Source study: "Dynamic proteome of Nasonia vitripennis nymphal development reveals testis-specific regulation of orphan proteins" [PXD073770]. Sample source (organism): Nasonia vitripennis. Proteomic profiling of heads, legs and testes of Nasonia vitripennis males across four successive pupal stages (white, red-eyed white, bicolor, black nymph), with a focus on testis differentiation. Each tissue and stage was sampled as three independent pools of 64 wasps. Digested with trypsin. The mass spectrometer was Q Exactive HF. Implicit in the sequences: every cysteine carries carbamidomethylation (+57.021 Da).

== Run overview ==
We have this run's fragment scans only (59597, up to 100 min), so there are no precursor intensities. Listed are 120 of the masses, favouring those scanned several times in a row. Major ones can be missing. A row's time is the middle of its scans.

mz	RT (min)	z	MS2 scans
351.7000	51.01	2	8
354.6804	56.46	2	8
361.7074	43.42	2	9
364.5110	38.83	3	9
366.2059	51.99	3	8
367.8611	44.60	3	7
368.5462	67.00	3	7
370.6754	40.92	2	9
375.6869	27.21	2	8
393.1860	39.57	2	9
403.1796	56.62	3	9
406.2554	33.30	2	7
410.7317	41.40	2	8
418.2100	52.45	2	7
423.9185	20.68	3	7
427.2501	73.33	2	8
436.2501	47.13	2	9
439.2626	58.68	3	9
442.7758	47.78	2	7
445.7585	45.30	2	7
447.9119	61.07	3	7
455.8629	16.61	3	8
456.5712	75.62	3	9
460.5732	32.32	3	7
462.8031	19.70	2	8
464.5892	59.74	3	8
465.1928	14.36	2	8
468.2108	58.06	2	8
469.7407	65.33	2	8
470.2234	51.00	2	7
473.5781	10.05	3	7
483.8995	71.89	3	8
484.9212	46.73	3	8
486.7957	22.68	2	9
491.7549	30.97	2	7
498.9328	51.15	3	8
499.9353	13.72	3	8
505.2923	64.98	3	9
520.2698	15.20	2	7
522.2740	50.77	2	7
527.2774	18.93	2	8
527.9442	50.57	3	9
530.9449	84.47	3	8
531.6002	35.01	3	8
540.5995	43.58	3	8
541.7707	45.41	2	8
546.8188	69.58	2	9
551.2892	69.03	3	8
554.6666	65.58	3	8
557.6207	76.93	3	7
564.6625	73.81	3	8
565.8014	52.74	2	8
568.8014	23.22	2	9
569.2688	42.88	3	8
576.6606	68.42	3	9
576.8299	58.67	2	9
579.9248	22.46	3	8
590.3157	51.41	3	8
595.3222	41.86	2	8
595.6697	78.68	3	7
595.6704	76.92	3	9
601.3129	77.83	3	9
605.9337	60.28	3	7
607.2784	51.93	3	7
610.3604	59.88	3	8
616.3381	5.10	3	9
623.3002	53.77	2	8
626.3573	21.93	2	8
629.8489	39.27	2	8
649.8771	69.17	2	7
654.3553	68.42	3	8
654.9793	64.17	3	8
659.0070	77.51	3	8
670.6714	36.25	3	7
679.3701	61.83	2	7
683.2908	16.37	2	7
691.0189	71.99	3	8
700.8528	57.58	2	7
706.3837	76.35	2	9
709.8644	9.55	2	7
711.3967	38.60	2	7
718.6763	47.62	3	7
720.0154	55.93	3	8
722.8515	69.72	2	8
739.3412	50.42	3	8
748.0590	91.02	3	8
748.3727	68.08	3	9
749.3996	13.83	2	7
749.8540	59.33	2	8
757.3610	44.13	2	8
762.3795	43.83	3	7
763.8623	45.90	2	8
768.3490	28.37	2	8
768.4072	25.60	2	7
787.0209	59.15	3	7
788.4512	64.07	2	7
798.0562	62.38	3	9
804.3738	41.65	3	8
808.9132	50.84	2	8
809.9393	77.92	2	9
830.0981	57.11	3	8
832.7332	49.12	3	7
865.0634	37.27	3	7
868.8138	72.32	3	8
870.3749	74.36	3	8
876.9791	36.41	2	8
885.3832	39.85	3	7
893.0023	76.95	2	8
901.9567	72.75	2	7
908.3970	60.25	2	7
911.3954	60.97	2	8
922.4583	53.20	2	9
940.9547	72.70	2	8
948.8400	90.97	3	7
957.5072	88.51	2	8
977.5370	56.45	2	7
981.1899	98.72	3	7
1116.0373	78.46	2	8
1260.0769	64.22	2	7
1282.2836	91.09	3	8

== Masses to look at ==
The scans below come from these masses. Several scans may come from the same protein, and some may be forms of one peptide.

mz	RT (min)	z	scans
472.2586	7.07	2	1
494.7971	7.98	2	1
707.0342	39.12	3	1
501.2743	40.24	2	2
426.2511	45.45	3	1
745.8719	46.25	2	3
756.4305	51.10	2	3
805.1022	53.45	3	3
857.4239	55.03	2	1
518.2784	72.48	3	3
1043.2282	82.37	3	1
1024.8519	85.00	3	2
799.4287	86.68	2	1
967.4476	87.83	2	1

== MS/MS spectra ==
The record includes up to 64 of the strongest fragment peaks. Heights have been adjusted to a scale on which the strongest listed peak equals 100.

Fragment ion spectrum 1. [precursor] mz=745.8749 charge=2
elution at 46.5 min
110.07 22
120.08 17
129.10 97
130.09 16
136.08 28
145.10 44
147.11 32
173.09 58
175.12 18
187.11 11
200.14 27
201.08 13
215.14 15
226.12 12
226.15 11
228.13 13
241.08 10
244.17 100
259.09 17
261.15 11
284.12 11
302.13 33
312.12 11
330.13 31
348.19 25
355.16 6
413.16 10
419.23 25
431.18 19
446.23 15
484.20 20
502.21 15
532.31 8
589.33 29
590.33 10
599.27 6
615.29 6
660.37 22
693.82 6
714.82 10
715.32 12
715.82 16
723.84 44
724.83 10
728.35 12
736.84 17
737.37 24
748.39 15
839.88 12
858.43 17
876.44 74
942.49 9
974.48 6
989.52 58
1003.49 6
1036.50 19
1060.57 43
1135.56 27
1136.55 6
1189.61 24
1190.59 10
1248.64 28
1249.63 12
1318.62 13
Labelled peaks:
ion	m/z
y1+ +K	147.11
y2+ +N	261.15
y3+ +S	348.19
y4+ +A	419.23
y5+ +L	532.31
y6+ +G	589.33
y7+ +A	660.37
y9+ +ES	876.44
y10+ +L	989.52
y11+ +A	1060.57
y12+ +E	1189.61
b2+ +TA	173.09
b3+ +E	302.13
b4+ +E	431.18
b5+ +A	502.21
b6+ +L	615.29
y1-H2O+	129.10
y1-NH3+	130.09
y9-H2O+	858.43
b3-H2O+	284.12
b4-H2O+	413.16
b5-H2O+	484.20
a2+	145.10
precursor-NH3++	737.37
int. AE	201.08
int. EE-H2O	241.08
int. EE	259.09
int. AEE-H2O	312.12
int. AEE	330.13
Hits: {"TAEEALESAGLASNK": "highly likely, 90%"}
Protein: Acetyl-CoA hydrolase (A0A7M7QU47)

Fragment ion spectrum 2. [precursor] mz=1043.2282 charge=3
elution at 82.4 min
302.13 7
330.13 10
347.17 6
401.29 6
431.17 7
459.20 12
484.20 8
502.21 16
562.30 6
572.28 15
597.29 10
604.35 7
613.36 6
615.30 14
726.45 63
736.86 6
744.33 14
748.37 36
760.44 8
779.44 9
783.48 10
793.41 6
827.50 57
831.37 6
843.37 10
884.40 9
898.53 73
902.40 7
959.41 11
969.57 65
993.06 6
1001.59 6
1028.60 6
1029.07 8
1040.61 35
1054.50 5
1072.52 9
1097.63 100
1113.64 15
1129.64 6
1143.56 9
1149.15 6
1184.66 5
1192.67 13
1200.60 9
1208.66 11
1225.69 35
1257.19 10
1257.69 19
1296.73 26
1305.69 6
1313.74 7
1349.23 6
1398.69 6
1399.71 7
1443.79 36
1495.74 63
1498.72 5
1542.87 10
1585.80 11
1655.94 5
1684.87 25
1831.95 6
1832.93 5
Compared with scan 1, the neutral mass is about 1636.93 Da heavier. Shared peaks include that scan's b3+, b4+, b5+ and b6+.
Labelled peaks:
ion	m/z
y3+ +LLR	401.29
y6+ +PVE	726.45
y7+ +T	827.50
y8+ +A	898.53
y9+ +A	969.57
y10+ +A	1040.61
y11+ +G	1097.63
y12+ +Q	1225.69
y12++	613.36
y13+ +A	1296.73
y14+ +F	1443.79
y15+ +V	1542.87
y16+ +L	1655.94
y19++ +SNK	993.06
y20++ +A	1028.60
y22++ +GL	1113.64
y23++ +A	1149.15
y24++ +S	1192.67
y25++ +E	1257.19
y26++ +L	1313.74
b3+ +TAE	302.13
b4+ +E	431.17
b5+ +A	502.21
b6+ +L	615.30
b7+ +E	744.33
b8+ +S	831.37
b9+ +A	902.40
b10+ +G	959.41
b11+ +L	1072.52
b12+ +A	1143.56
b15++ +SNK	736.86
b16+ +L	1585.80
b16++	793.41
b17+ +V	1684.87
b18+ +F	1831.95
y12-NH3+	1208.66
y12-H2O++	604.35
b5-H2O+	484.20
b6-H2O+	597.29
b9-H2O+	884.40
b11-H2O+	1054.50
int. AEE	330.13
int. FAQ	347.17
y25++ isotope	1257.69
Hits: {"TAEEALESAGLASNKLVFAQGAAATPVELLR": "almost certain, 99%"}
Protein: Acetyl-CoA hydrolase (A0A7M7QU47)

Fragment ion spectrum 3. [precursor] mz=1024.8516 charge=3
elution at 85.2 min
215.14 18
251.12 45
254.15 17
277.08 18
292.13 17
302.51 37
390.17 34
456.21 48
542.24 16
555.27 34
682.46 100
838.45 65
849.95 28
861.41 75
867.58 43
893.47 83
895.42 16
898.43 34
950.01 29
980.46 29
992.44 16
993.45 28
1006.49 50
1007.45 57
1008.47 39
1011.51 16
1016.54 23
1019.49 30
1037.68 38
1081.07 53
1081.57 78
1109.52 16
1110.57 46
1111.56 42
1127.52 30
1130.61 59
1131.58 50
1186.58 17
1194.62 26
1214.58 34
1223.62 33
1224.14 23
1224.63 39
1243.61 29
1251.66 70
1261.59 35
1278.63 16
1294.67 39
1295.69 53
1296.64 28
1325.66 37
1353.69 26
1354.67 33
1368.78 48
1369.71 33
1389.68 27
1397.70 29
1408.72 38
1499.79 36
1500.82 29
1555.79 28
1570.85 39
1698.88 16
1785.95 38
Labelled peaks:
ion	m/z
y6+	682.46
y8+ +GK	867.58
y10+ +GL	1037.68
y13+ +SED	1368.78
y15+ +AM	1570.85
y17++ +GA	849.95
y18+ +S	1785.95
y18++	893.47
y19++ +I	950.01
y21++ +DF	1081.07
y22++ +V	1130.61
y23++ +Q	1194.62
y25++ +GG	1251.66
y27++ +GF	1353.69
a2+	251.12
int. FSG	292.13
y21++ isotope	1081.57
Hits: {"MFSGFGGQVDFISGAAMSEDGLGKPIIALR picked at isotope +1": "highly likely, 90%"}
Protein: Acetyl-CoA hydrolase (A0A7M7QU47)

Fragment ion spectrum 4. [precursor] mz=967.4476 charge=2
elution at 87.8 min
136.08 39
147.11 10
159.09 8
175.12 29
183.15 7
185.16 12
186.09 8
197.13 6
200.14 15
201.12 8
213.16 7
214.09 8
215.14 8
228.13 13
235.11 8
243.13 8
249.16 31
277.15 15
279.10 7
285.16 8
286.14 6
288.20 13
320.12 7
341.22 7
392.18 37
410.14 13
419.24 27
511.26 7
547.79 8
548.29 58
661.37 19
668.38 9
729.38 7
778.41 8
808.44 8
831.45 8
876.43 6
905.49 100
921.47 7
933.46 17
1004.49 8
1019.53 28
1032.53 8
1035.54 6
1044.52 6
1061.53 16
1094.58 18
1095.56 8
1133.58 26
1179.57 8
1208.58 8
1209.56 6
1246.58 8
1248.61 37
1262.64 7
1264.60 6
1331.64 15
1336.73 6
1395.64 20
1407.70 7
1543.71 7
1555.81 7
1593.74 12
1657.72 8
Labelled peaks:
ion	m/z
y1+ +R	175.12
y2+ +L	288.20
y3+ +M	419.24
y4+ +E	548.29
y5+ +I	661.37
y6+ +F	808.44
y7+ +P	905.49
y8+ +N	1019.53
y9+ +N	1133.58
y10+ +D	1248.61
y11+ +M(ox)	1395.64
y13+ +DF	1657.72
b2+ +LY	277.15
b3+ +D	392.18
y11-CH4SO+	1331.64
y13-CH4SO+	1593.74
a2+	249.16
int. IE-CO	215.14
int. IE	243.13
int. YD	279.10
int. DFM(ox)	410.14
immonium Y	136.08
Hits: {"LYDFM(ox)DNNPFIEMLR": "almost certain, 99%"}
Protein: Acetyl-CoA hydrolase (A0A7M7QU47)

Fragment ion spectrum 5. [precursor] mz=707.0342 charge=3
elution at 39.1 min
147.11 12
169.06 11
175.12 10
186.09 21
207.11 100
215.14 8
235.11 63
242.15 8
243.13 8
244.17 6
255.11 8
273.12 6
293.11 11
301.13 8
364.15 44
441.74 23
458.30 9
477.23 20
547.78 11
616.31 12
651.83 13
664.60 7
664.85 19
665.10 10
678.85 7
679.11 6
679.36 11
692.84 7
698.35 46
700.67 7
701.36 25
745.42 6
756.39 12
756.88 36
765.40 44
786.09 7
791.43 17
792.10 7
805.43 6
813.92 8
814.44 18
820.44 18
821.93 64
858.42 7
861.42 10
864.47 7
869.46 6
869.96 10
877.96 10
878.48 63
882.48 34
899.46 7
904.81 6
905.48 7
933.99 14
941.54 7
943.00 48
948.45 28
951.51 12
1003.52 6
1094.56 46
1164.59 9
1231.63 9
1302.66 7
Labelled peaks:
ion	m/z
y1+ +K	147.11
y6+	745.42
y7+ +H	882.48
y7++	441.74
y9+ +PD	1094.56
y9++	547.78
y10+ +H	1231.63
y10++	616.31
y11+ +A	1302.66
y11++	651.83
y12++ +V	701.36
y13++ +Q	765.40
y14++ +I	821.93
y15++ +L	878.48
y16++ +E	943.00
b2+ +AY	235.11
b3+ +E	364.15
b4+ +L	477.23
y7-H2O+	864.47
y13-H2O++	756.39
y15-H2O++	869.46
y15-NH3++	869.96
y16-H2O++	933.99
b13-H2O++	756.88
a2+	207.11
int. EL-CO	215.14
int. IQ	242.15
int. EL	243.13
int. YE	293.11
Hits: {"AYELIQVAHPDHREALEK": "almost certain, 99%"}
Protein: Acetyl-CoA hydrolase (A0A7M7QU47)

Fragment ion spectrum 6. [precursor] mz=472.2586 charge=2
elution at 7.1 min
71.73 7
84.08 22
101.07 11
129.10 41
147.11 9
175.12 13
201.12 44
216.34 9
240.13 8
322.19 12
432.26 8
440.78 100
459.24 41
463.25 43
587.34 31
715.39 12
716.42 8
Labelled peaks:
ion	m/z
y1+ +R	175.12
y2+ +F	322.19
y3+ +H	459.24
y4+ +K	587.34
y5+ +Q	715.39
a2+	201.12
precursor-H2O++	463.25
immonium K-NH3	84.08
immonium Q	101.07
Hits: {"EVQKHFR": "almost certain, 99%"}
Protein: Acetyl-CoA hydrolase (A0A7M7QU47)

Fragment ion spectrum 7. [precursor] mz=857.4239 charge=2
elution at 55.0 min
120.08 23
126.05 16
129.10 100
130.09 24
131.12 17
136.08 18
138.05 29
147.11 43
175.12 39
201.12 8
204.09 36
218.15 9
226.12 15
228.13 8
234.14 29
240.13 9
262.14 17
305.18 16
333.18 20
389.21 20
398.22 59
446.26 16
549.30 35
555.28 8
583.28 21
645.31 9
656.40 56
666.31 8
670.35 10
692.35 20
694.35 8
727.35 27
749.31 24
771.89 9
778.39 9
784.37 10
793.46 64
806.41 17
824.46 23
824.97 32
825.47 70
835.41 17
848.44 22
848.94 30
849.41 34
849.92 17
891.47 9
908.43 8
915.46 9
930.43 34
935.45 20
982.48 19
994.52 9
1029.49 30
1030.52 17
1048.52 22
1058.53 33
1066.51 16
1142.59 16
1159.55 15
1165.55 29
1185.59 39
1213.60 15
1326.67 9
Labelled peaks:
ion	m/z
y1+ +K	147.11
y2+ +S	234.14
y3+ +A	305.18
y5+ +PF	549.30
y8+ +GEA	806.41
y9+ +E	935.45
y10+ +L	1048.52
y11+ +H	1185.59
y13++ +HM	727.35
b3+ +LFH	398.22
b5+ +MH	666.31
b7+ +LE	908.43
b10+ +GEA	1165.55
b10++	583.28
b14++	784.37
y1-H2O+	129.10
y1-NH3+	130.09
y10-H2O+	1030.52
immonium F	120.08
Hits: {"LFHMHLEGEAPFASK": "almost certain, 99%"}
Protein: Acetyl-CoA hydrolase (A0A7M7QU47)
Likely co-fragmented peptide: KQGGLGEM(ox)QIPLLADK/2 at m/z 857.47, with y2+ 262.14, y3+ 333.18, y4+ 446.26, y6+ 656.40, b7+ 670.35, b10+ 1058.53

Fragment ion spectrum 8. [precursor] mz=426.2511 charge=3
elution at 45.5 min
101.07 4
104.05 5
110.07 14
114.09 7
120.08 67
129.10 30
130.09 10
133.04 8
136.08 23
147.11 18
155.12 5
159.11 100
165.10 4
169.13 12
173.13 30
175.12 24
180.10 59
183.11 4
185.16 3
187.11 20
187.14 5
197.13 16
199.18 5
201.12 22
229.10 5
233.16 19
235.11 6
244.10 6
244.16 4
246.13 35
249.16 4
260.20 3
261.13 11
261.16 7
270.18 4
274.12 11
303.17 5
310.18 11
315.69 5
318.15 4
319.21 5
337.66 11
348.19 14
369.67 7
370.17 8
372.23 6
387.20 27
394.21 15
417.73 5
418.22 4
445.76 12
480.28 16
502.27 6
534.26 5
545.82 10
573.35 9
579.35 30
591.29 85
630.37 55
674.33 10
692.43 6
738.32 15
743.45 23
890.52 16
Labelled peaks:
ion	m/z
y1+ +K	147.11
y5+	573.35
y6+ +G	630.37
y6++	315.69
y7+ +I	743.45
y7++	372.23
y8+ +F	890.52
y8++	445.76
y10++ +SL	545.82
b2+ +SV	187.11
y1-H2O+	129.10
y1-NH3+	130.09
a2+	159.11
int. SLF	348.19
immonium F	120.08
Hits: {"SVSLFIGGNVRK": "almost certain, 99%"}
Protein: Acetyl-CoA hydrolase (A0A7M7QU47)

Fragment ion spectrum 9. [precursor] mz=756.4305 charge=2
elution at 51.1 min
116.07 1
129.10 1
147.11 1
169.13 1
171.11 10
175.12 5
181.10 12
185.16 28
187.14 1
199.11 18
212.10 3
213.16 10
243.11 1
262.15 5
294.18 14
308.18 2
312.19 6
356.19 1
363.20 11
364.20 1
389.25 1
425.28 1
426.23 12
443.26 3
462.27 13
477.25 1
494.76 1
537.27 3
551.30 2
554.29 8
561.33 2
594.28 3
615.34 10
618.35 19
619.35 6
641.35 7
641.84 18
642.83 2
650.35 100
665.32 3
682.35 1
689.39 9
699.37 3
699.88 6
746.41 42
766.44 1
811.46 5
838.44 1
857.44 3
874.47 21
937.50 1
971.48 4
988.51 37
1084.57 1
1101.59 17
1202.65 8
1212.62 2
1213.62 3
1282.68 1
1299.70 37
Labelled peaks:
ion	m/z
y1+ +R	175.12
y2+ +S	262.15
y3+ +T	363.20
y4+ +V	462.27
y5+ +V	561.33
y6+ +G	618.35
y7+ +A	689.39
y8+ +G	746.41
y9+ +Q	874.47
y10+ +N	988.51
y10++	494.76
y11+ +L	1101.59
y11++	551.30
y12+ +T	1202.65
y13+ +P	1299.70
y13++	650.35
y14++ +V	699.88
b2+ +IV	213.16
b7+	766.44
y9-NH3+	857.44
y10-NH3+	971.48
y11-NH3+	1084.57
y13-H2O++	641.35
y13-NH3++	641.84
a2+	185.16
int. PT-CO	171.11
int. PT-H2O	181.10
int. PT	199.11
int. NQ	243.11
int. PTL-H2O	294.18
int. PTL	312.19
int. LNQ	356.19
int. PTLN	426.23
int. PTLNQ	554.29
Hits: {"IVPTLNQGAGVVTSR": "almost certain, 99%"}
Protein: Acetyl-CoA hydrolase (A0A7M7QU47)

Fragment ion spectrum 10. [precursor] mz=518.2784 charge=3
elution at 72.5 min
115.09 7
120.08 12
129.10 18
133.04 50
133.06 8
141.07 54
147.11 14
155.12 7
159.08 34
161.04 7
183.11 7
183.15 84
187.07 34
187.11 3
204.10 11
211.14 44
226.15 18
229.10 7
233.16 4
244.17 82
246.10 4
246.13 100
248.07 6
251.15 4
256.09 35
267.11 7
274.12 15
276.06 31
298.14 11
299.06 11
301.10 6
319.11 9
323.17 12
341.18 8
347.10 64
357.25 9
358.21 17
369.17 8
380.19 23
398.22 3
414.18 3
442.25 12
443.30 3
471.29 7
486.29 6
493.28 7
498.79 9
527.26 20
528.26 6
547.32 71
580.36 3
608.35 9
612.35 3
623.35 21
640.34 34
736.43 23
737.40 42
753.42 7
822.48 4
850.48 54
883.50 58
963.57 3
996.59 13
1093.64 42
Labelled peaks:
ion	m/z
y1+ +K	147.11
y2+ +P	244.17
y3+ +I	357.25
y4+ +E	486.29
y5+ +H	623.35
y6+ +L	736.43
y7+ +F	883.50
y7++	442.25
y8+ +I	996.59
y8++	498.79
y9+ +P	1093.64
y9++	547.32
b2+ +AD	187.07
b3+ +C	347.10
y1-H2O+	129.10
y2-H2O+	226.15
a2+	159.08
a3+	319.11
int. PIF	358.21
int. LHE	380.19
int. FLH	398.22
int. IPIF	471.29
int. LHEI	493.28
int. FLHE	527.26
int. PIFLH	608.35
int. PIFLHE	737.40
immonium F	120.08
immonium C(cam)	133.04
Hits: {"ADCIPIFLHEIPK": "almost certain, 99%"}
Protein: Acetyl-CoA hydrolase (A0A7M7QU47)

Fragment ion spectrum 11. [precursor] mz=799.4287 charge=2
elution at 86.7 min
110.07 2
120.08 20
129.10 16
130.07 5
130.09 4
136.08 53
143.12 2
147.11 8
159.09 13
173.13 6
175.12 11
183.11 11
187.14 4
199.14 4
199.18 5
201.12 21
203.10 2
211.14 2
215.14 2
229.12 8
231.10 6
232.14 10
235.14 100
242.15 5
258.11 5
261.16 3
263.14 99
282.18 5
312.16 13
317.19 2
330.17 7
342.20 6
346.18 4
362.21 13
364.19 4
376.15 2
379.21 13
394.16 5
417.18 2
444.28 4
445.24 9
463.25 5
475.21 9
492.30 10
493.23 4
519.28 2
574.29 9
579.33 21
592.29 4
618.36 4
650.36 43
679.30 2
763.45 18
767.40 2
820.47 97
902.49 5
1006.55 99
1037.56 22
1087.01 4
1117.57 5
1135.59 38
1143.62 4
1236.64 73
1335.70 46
Labelled peaks:
ion	m/z
y1+ +R	175.12
y2+ +G	232.14
y3+ +F	379.21
y4+ +L	492.30
y5+ +S	579.33
y6+ +A	650.36
y7+ +I	763.45
y8+ +G	820.47
y9+ +W	1006.55
y10+ +E	1135.59
y11+ +T	1236.64
y12+ +V	1335.70
b2+ +YV	263.14
b3+ +V	362.21
b4+ +T	463.25
b5+ +E	592.29
y10-H2O+	1117.57
b4-H2O+	445.24
b5-H2O+	574.29
a2+	235.14
int. VT-CO	173.13
int. VT-H2O	183.11
int. VV	199.14
int. VT	201.12
int. TE-CO	203.10
int. TE	231.10
int. GIA	242.15
int. LF	261.16
int. VTE-H2O	312.16
int. VTE	330.17
int. TEW	417.18
immonium F	120.08
immonium Y	136.08
immonium W	159.09
Hits: {"YVVTEWGIASLFGR": "highly likely, 90%"}
Protein: Acetyl-CoA hydrolase (A0A7M7QU47)

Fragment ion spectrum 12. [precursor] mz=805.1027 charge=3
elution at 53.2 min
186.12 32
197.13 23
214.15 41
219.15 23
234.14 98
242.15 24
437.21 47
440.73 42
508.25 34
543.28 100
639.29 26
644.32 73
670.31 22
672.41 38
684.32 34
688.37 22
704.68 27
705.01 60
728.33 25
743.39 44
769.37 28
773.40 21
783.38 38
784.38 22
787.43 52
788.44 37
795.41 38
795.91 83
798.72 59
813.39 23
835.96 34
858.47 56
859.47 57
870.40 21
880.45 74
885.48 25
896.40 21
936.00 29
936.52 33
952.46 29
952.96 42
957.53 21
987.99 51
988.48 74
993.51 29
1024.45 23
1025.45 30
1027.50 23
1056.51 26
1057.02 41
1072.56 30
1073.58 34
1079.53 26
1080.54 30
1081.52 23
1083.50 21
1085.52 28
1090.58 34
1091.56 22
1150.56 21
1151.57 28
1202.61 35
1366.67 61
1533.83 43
Labelled peaks:
ion	m/z
y2+ +SK	234.14
y5+ +PPD	543.28
y6+ +T	644.32
y7+ +V	743.39
y8+ +H	880.45
y8++	440.73
b6+	684.32
b7+ +V	783.38
b14+	1533.83
b15++ +H	835.96
b16++ +V	885.48
b17++ +T	936.00
b20++ +PPD	1090.58
a2+	219.15
Hits: {"VFNEGHVKPDIALIHVTPPDSK": "highly likely, 90%"}
Protein: Acetyl-CoA hydrolase (A0A7M7QU47)

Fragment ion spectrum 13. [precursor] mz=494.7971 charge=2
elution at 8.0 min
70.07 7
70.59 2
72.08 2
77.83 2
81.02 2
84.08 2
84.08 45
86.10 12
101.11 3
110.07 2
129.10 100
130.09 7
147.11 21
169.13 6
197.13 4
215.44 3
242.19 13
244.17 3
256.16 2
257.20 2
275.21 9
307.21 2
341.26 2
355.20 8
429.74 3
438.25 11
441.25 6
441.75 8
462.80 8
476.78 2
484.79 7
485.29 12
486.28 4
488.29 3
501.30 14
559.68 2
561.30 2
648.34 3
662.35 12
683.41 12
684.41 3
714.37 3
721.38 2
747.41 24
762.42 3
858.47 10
Labelled peaks:
ion	m/z
y1+ +K	147.11
y2+ +K	275.21
y4+ +PE	501.30
y5+ +M(ox)	648.34
y6+ +V	747.41
y7++ +K	438.25
b2+ +LK	242.19
b3+ +V	341.26
b4+ +M(ox)	488.29
b6+ +PE	714.37
y1-H2O+	129.10
y1-NH3+	130.09
y2-H2O+	257.20
y6-CH4SO+	683.41
y7-NH3+	858.47
y7-NH3++	429.74
precursor-CH4SO++	462.80
precursor-NH3++	486.28
int. PEK	355.20
immonium P	70.07
immonium V	72.08
immonium K-NH3	84.08
immonium L/I	86.10
immonium K	101.11
Hits: {"LKVM(ox)PEKK": "almost certain, 99%"}
Protein: Acetyl-CoA hydrolase (A0A7M7QU47)

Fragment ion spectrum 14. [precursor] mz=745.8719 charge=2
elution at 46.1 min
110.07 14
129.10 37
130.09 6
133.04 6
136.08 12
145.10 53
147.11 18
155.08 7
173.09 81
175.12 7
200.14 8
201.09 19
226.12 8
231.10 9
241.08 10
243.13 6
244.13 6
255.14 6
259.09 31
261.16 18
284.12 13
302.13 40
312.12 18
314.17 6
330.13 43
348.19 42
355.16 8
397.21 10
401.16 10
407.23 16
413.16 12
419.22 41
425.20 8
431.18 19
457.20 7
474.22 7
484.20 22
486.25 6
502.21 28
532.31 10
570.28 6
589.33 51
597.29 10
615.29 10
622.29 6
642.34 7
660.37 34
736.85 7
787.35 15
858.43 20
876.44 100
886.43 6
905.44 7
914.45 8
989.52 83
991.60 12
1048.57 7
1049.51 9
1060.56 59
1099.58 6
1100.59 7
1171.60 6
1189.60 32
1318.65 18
Same precursor as scan 1 and at about the same time. Shared peaks include that scan's y4+, y5+, y6+, y7+, y9+, y10+, y11+ and y12+.
Labelled peaks:
ion	m/z
y1+ +K	147.11
y2+ +N	261.16
y3+ +S	348.19
y4+ +A	419.22
y5+ +L	532.31
y6+ +G	589.33
y7+ +A	660.37
y9+ +ES	876.44
y10+ +L	989.52
y11+ +A	1060.56
y12+ +E	1189.60
y13+ +E	1318.65
b2+ +TA	173.09
b3+ +E	302.13
b4+ +E	431.18
b5+ +A	502.21
b6+ +L	615.29
y1-H2O+	129.10
y1-NH3+	130.09
y2-NH3+	244.13
y9-H2O+	858.43
y12-H2O+	1171.60
b2-H2O+	155.08
b3-H2O+	284.12
b4-H2O+	413.16
b5-H2O+	484.20
b6-H2O+	597.29
a2+	145.10
a5+	474.22
int. AE	201.09
int. EE-CO	231.10
int. EE-H2O	241.08
int. LE	243.13
int. EE	259.09
int. AEE-H2O	312.12
int. EAL	314.17
int. AEE	330.13
Hits: {"TAEEALESAGLASNK": "almost certain, 99%"}
Protein: Acetyl-CoA hydrolase (A0A7M7QU47)

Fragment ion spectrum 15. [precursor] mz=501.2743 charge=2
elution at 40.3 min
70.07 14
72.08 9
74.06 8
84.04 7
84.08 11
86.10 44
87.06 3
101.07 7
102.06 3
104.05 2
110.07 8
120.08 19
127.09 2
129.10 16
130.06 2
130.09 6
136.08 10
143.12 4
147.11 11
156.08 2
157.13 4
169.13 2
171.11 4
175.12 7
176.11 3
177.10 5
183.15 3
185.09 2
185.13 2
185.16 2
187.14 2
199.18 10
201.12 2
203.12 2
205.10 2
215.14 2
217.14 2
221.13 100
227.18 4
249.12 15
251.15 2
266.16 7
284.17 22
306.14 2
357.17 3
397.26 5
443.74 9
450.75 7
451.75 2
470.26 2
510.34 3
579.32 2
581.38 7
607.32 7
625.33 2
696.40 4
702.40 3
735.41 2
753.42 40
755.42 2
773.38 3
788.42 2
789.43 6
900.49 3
Labelled peaks:
ion	m/z
y1+ +K	147.11
y2+ +H	284.17
y3+ +I	397.26
y4+ +L	510.34
y5+ +A	581.38
y6+ +D	696.40
y7+ +G	753.42
y8+ +F	900.49
y8++	450.75
b2+ +TF	249.12
b3+ +G	306.14
y1-H2O+	129.10
y1-NH3+	130.09
y2-H2O+	266.16
y7-H2O+	735.41
a1+	74.06
a2+	221.13
int. AL-CO	157.13
int. FG-CO	177.10
int. AL	185.13
int. LI-CO	199.18
int. FG	205.10
int. LI	227.18
int. IH	251.15
int. GDAL	357.17
immonium K-NH3	84.08
immonium L/I	86.10
immonium H	110.07
immonium F	120.08
Hits: {"TFGDALIHK": "almost certain, 99%"}
Protein: Acetyl-CoA hydrolase (A0A7M7QU47)

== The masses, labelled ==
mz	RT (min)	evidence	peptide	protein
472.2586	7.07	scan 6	EVQKHFR	Acetyl-CoA hydrolase (A0A7M7QU47)
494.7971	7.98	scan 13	LKVM(ox)PEKK	Acetyl-CoA hydrolase (A0A7M7QU47)
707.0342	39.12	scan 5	AYELIQVAHPDHREALEK	Acetyl-CoA hydrolase (A0A7M7QU47)
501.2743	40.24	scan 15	TFGDALIHK	Acetyl-CoA hydrolase (A0A7M7QU47)
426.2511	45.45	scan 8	SVSLFIGGNVRK	Acetyl-CoA hydrolase (A0A7M7QU47)
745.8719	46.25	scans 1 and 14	TAEEALESAGLASNK	Acetyl-CoA hydrolase (A0A7M7QU47)
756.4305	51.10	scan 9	IVPTLNQGAGVVTSR	Acetyl-CoA hydrolase (A0A7M7QU47)
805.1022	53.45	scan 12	VFNEGHVKPDIALIHVTPPDSK	Acetyl-CoA hydrolase (A0A7M7QU47)
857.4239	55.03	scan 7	LFHMHLEGEAPFASK	Acetyl-CoA hydrolase (A0A7M7QU47)
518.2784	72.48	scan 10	ADCIPIFLHEIPK	Acetyl-CoA hydrolase (A0A7M7QU47)
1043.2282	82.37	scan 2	TAEEALESAGLASNKLVFAQGAAATPVELLR	Acetyl-CoA hydrolase (A0A7M7QU47)
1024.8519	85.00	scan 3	MFSGFGGQVDFISGAAMSEDGLGKPIIALR picked at isotope +1	Acetyl-CoA hydrolase (A0A7M7QU47)
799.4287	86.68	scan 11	YVVTEWGIASLFGR	Acetyl-CoA hydrolase (A0A7M7QU47)
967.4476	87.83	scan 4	LYDFM(ox)DNNPFIEMLR	Acetyl-CoA hydrolase (A0A7M7QU47)

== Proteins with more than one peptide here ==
- Scans 1, 2, 3, 4, 5, 6, 7, 8, 9, 10, 11, 12, 13, 14 and 15: 14 peptides of Acetyl-CoA hydrolase (A0A7M7QU47). These scans cover residues 50-80, 96-129, 136-170, 203-211, 318-332, 372-401, 411-425, 430-443, 449-466 and 472-479 of its 481 residues.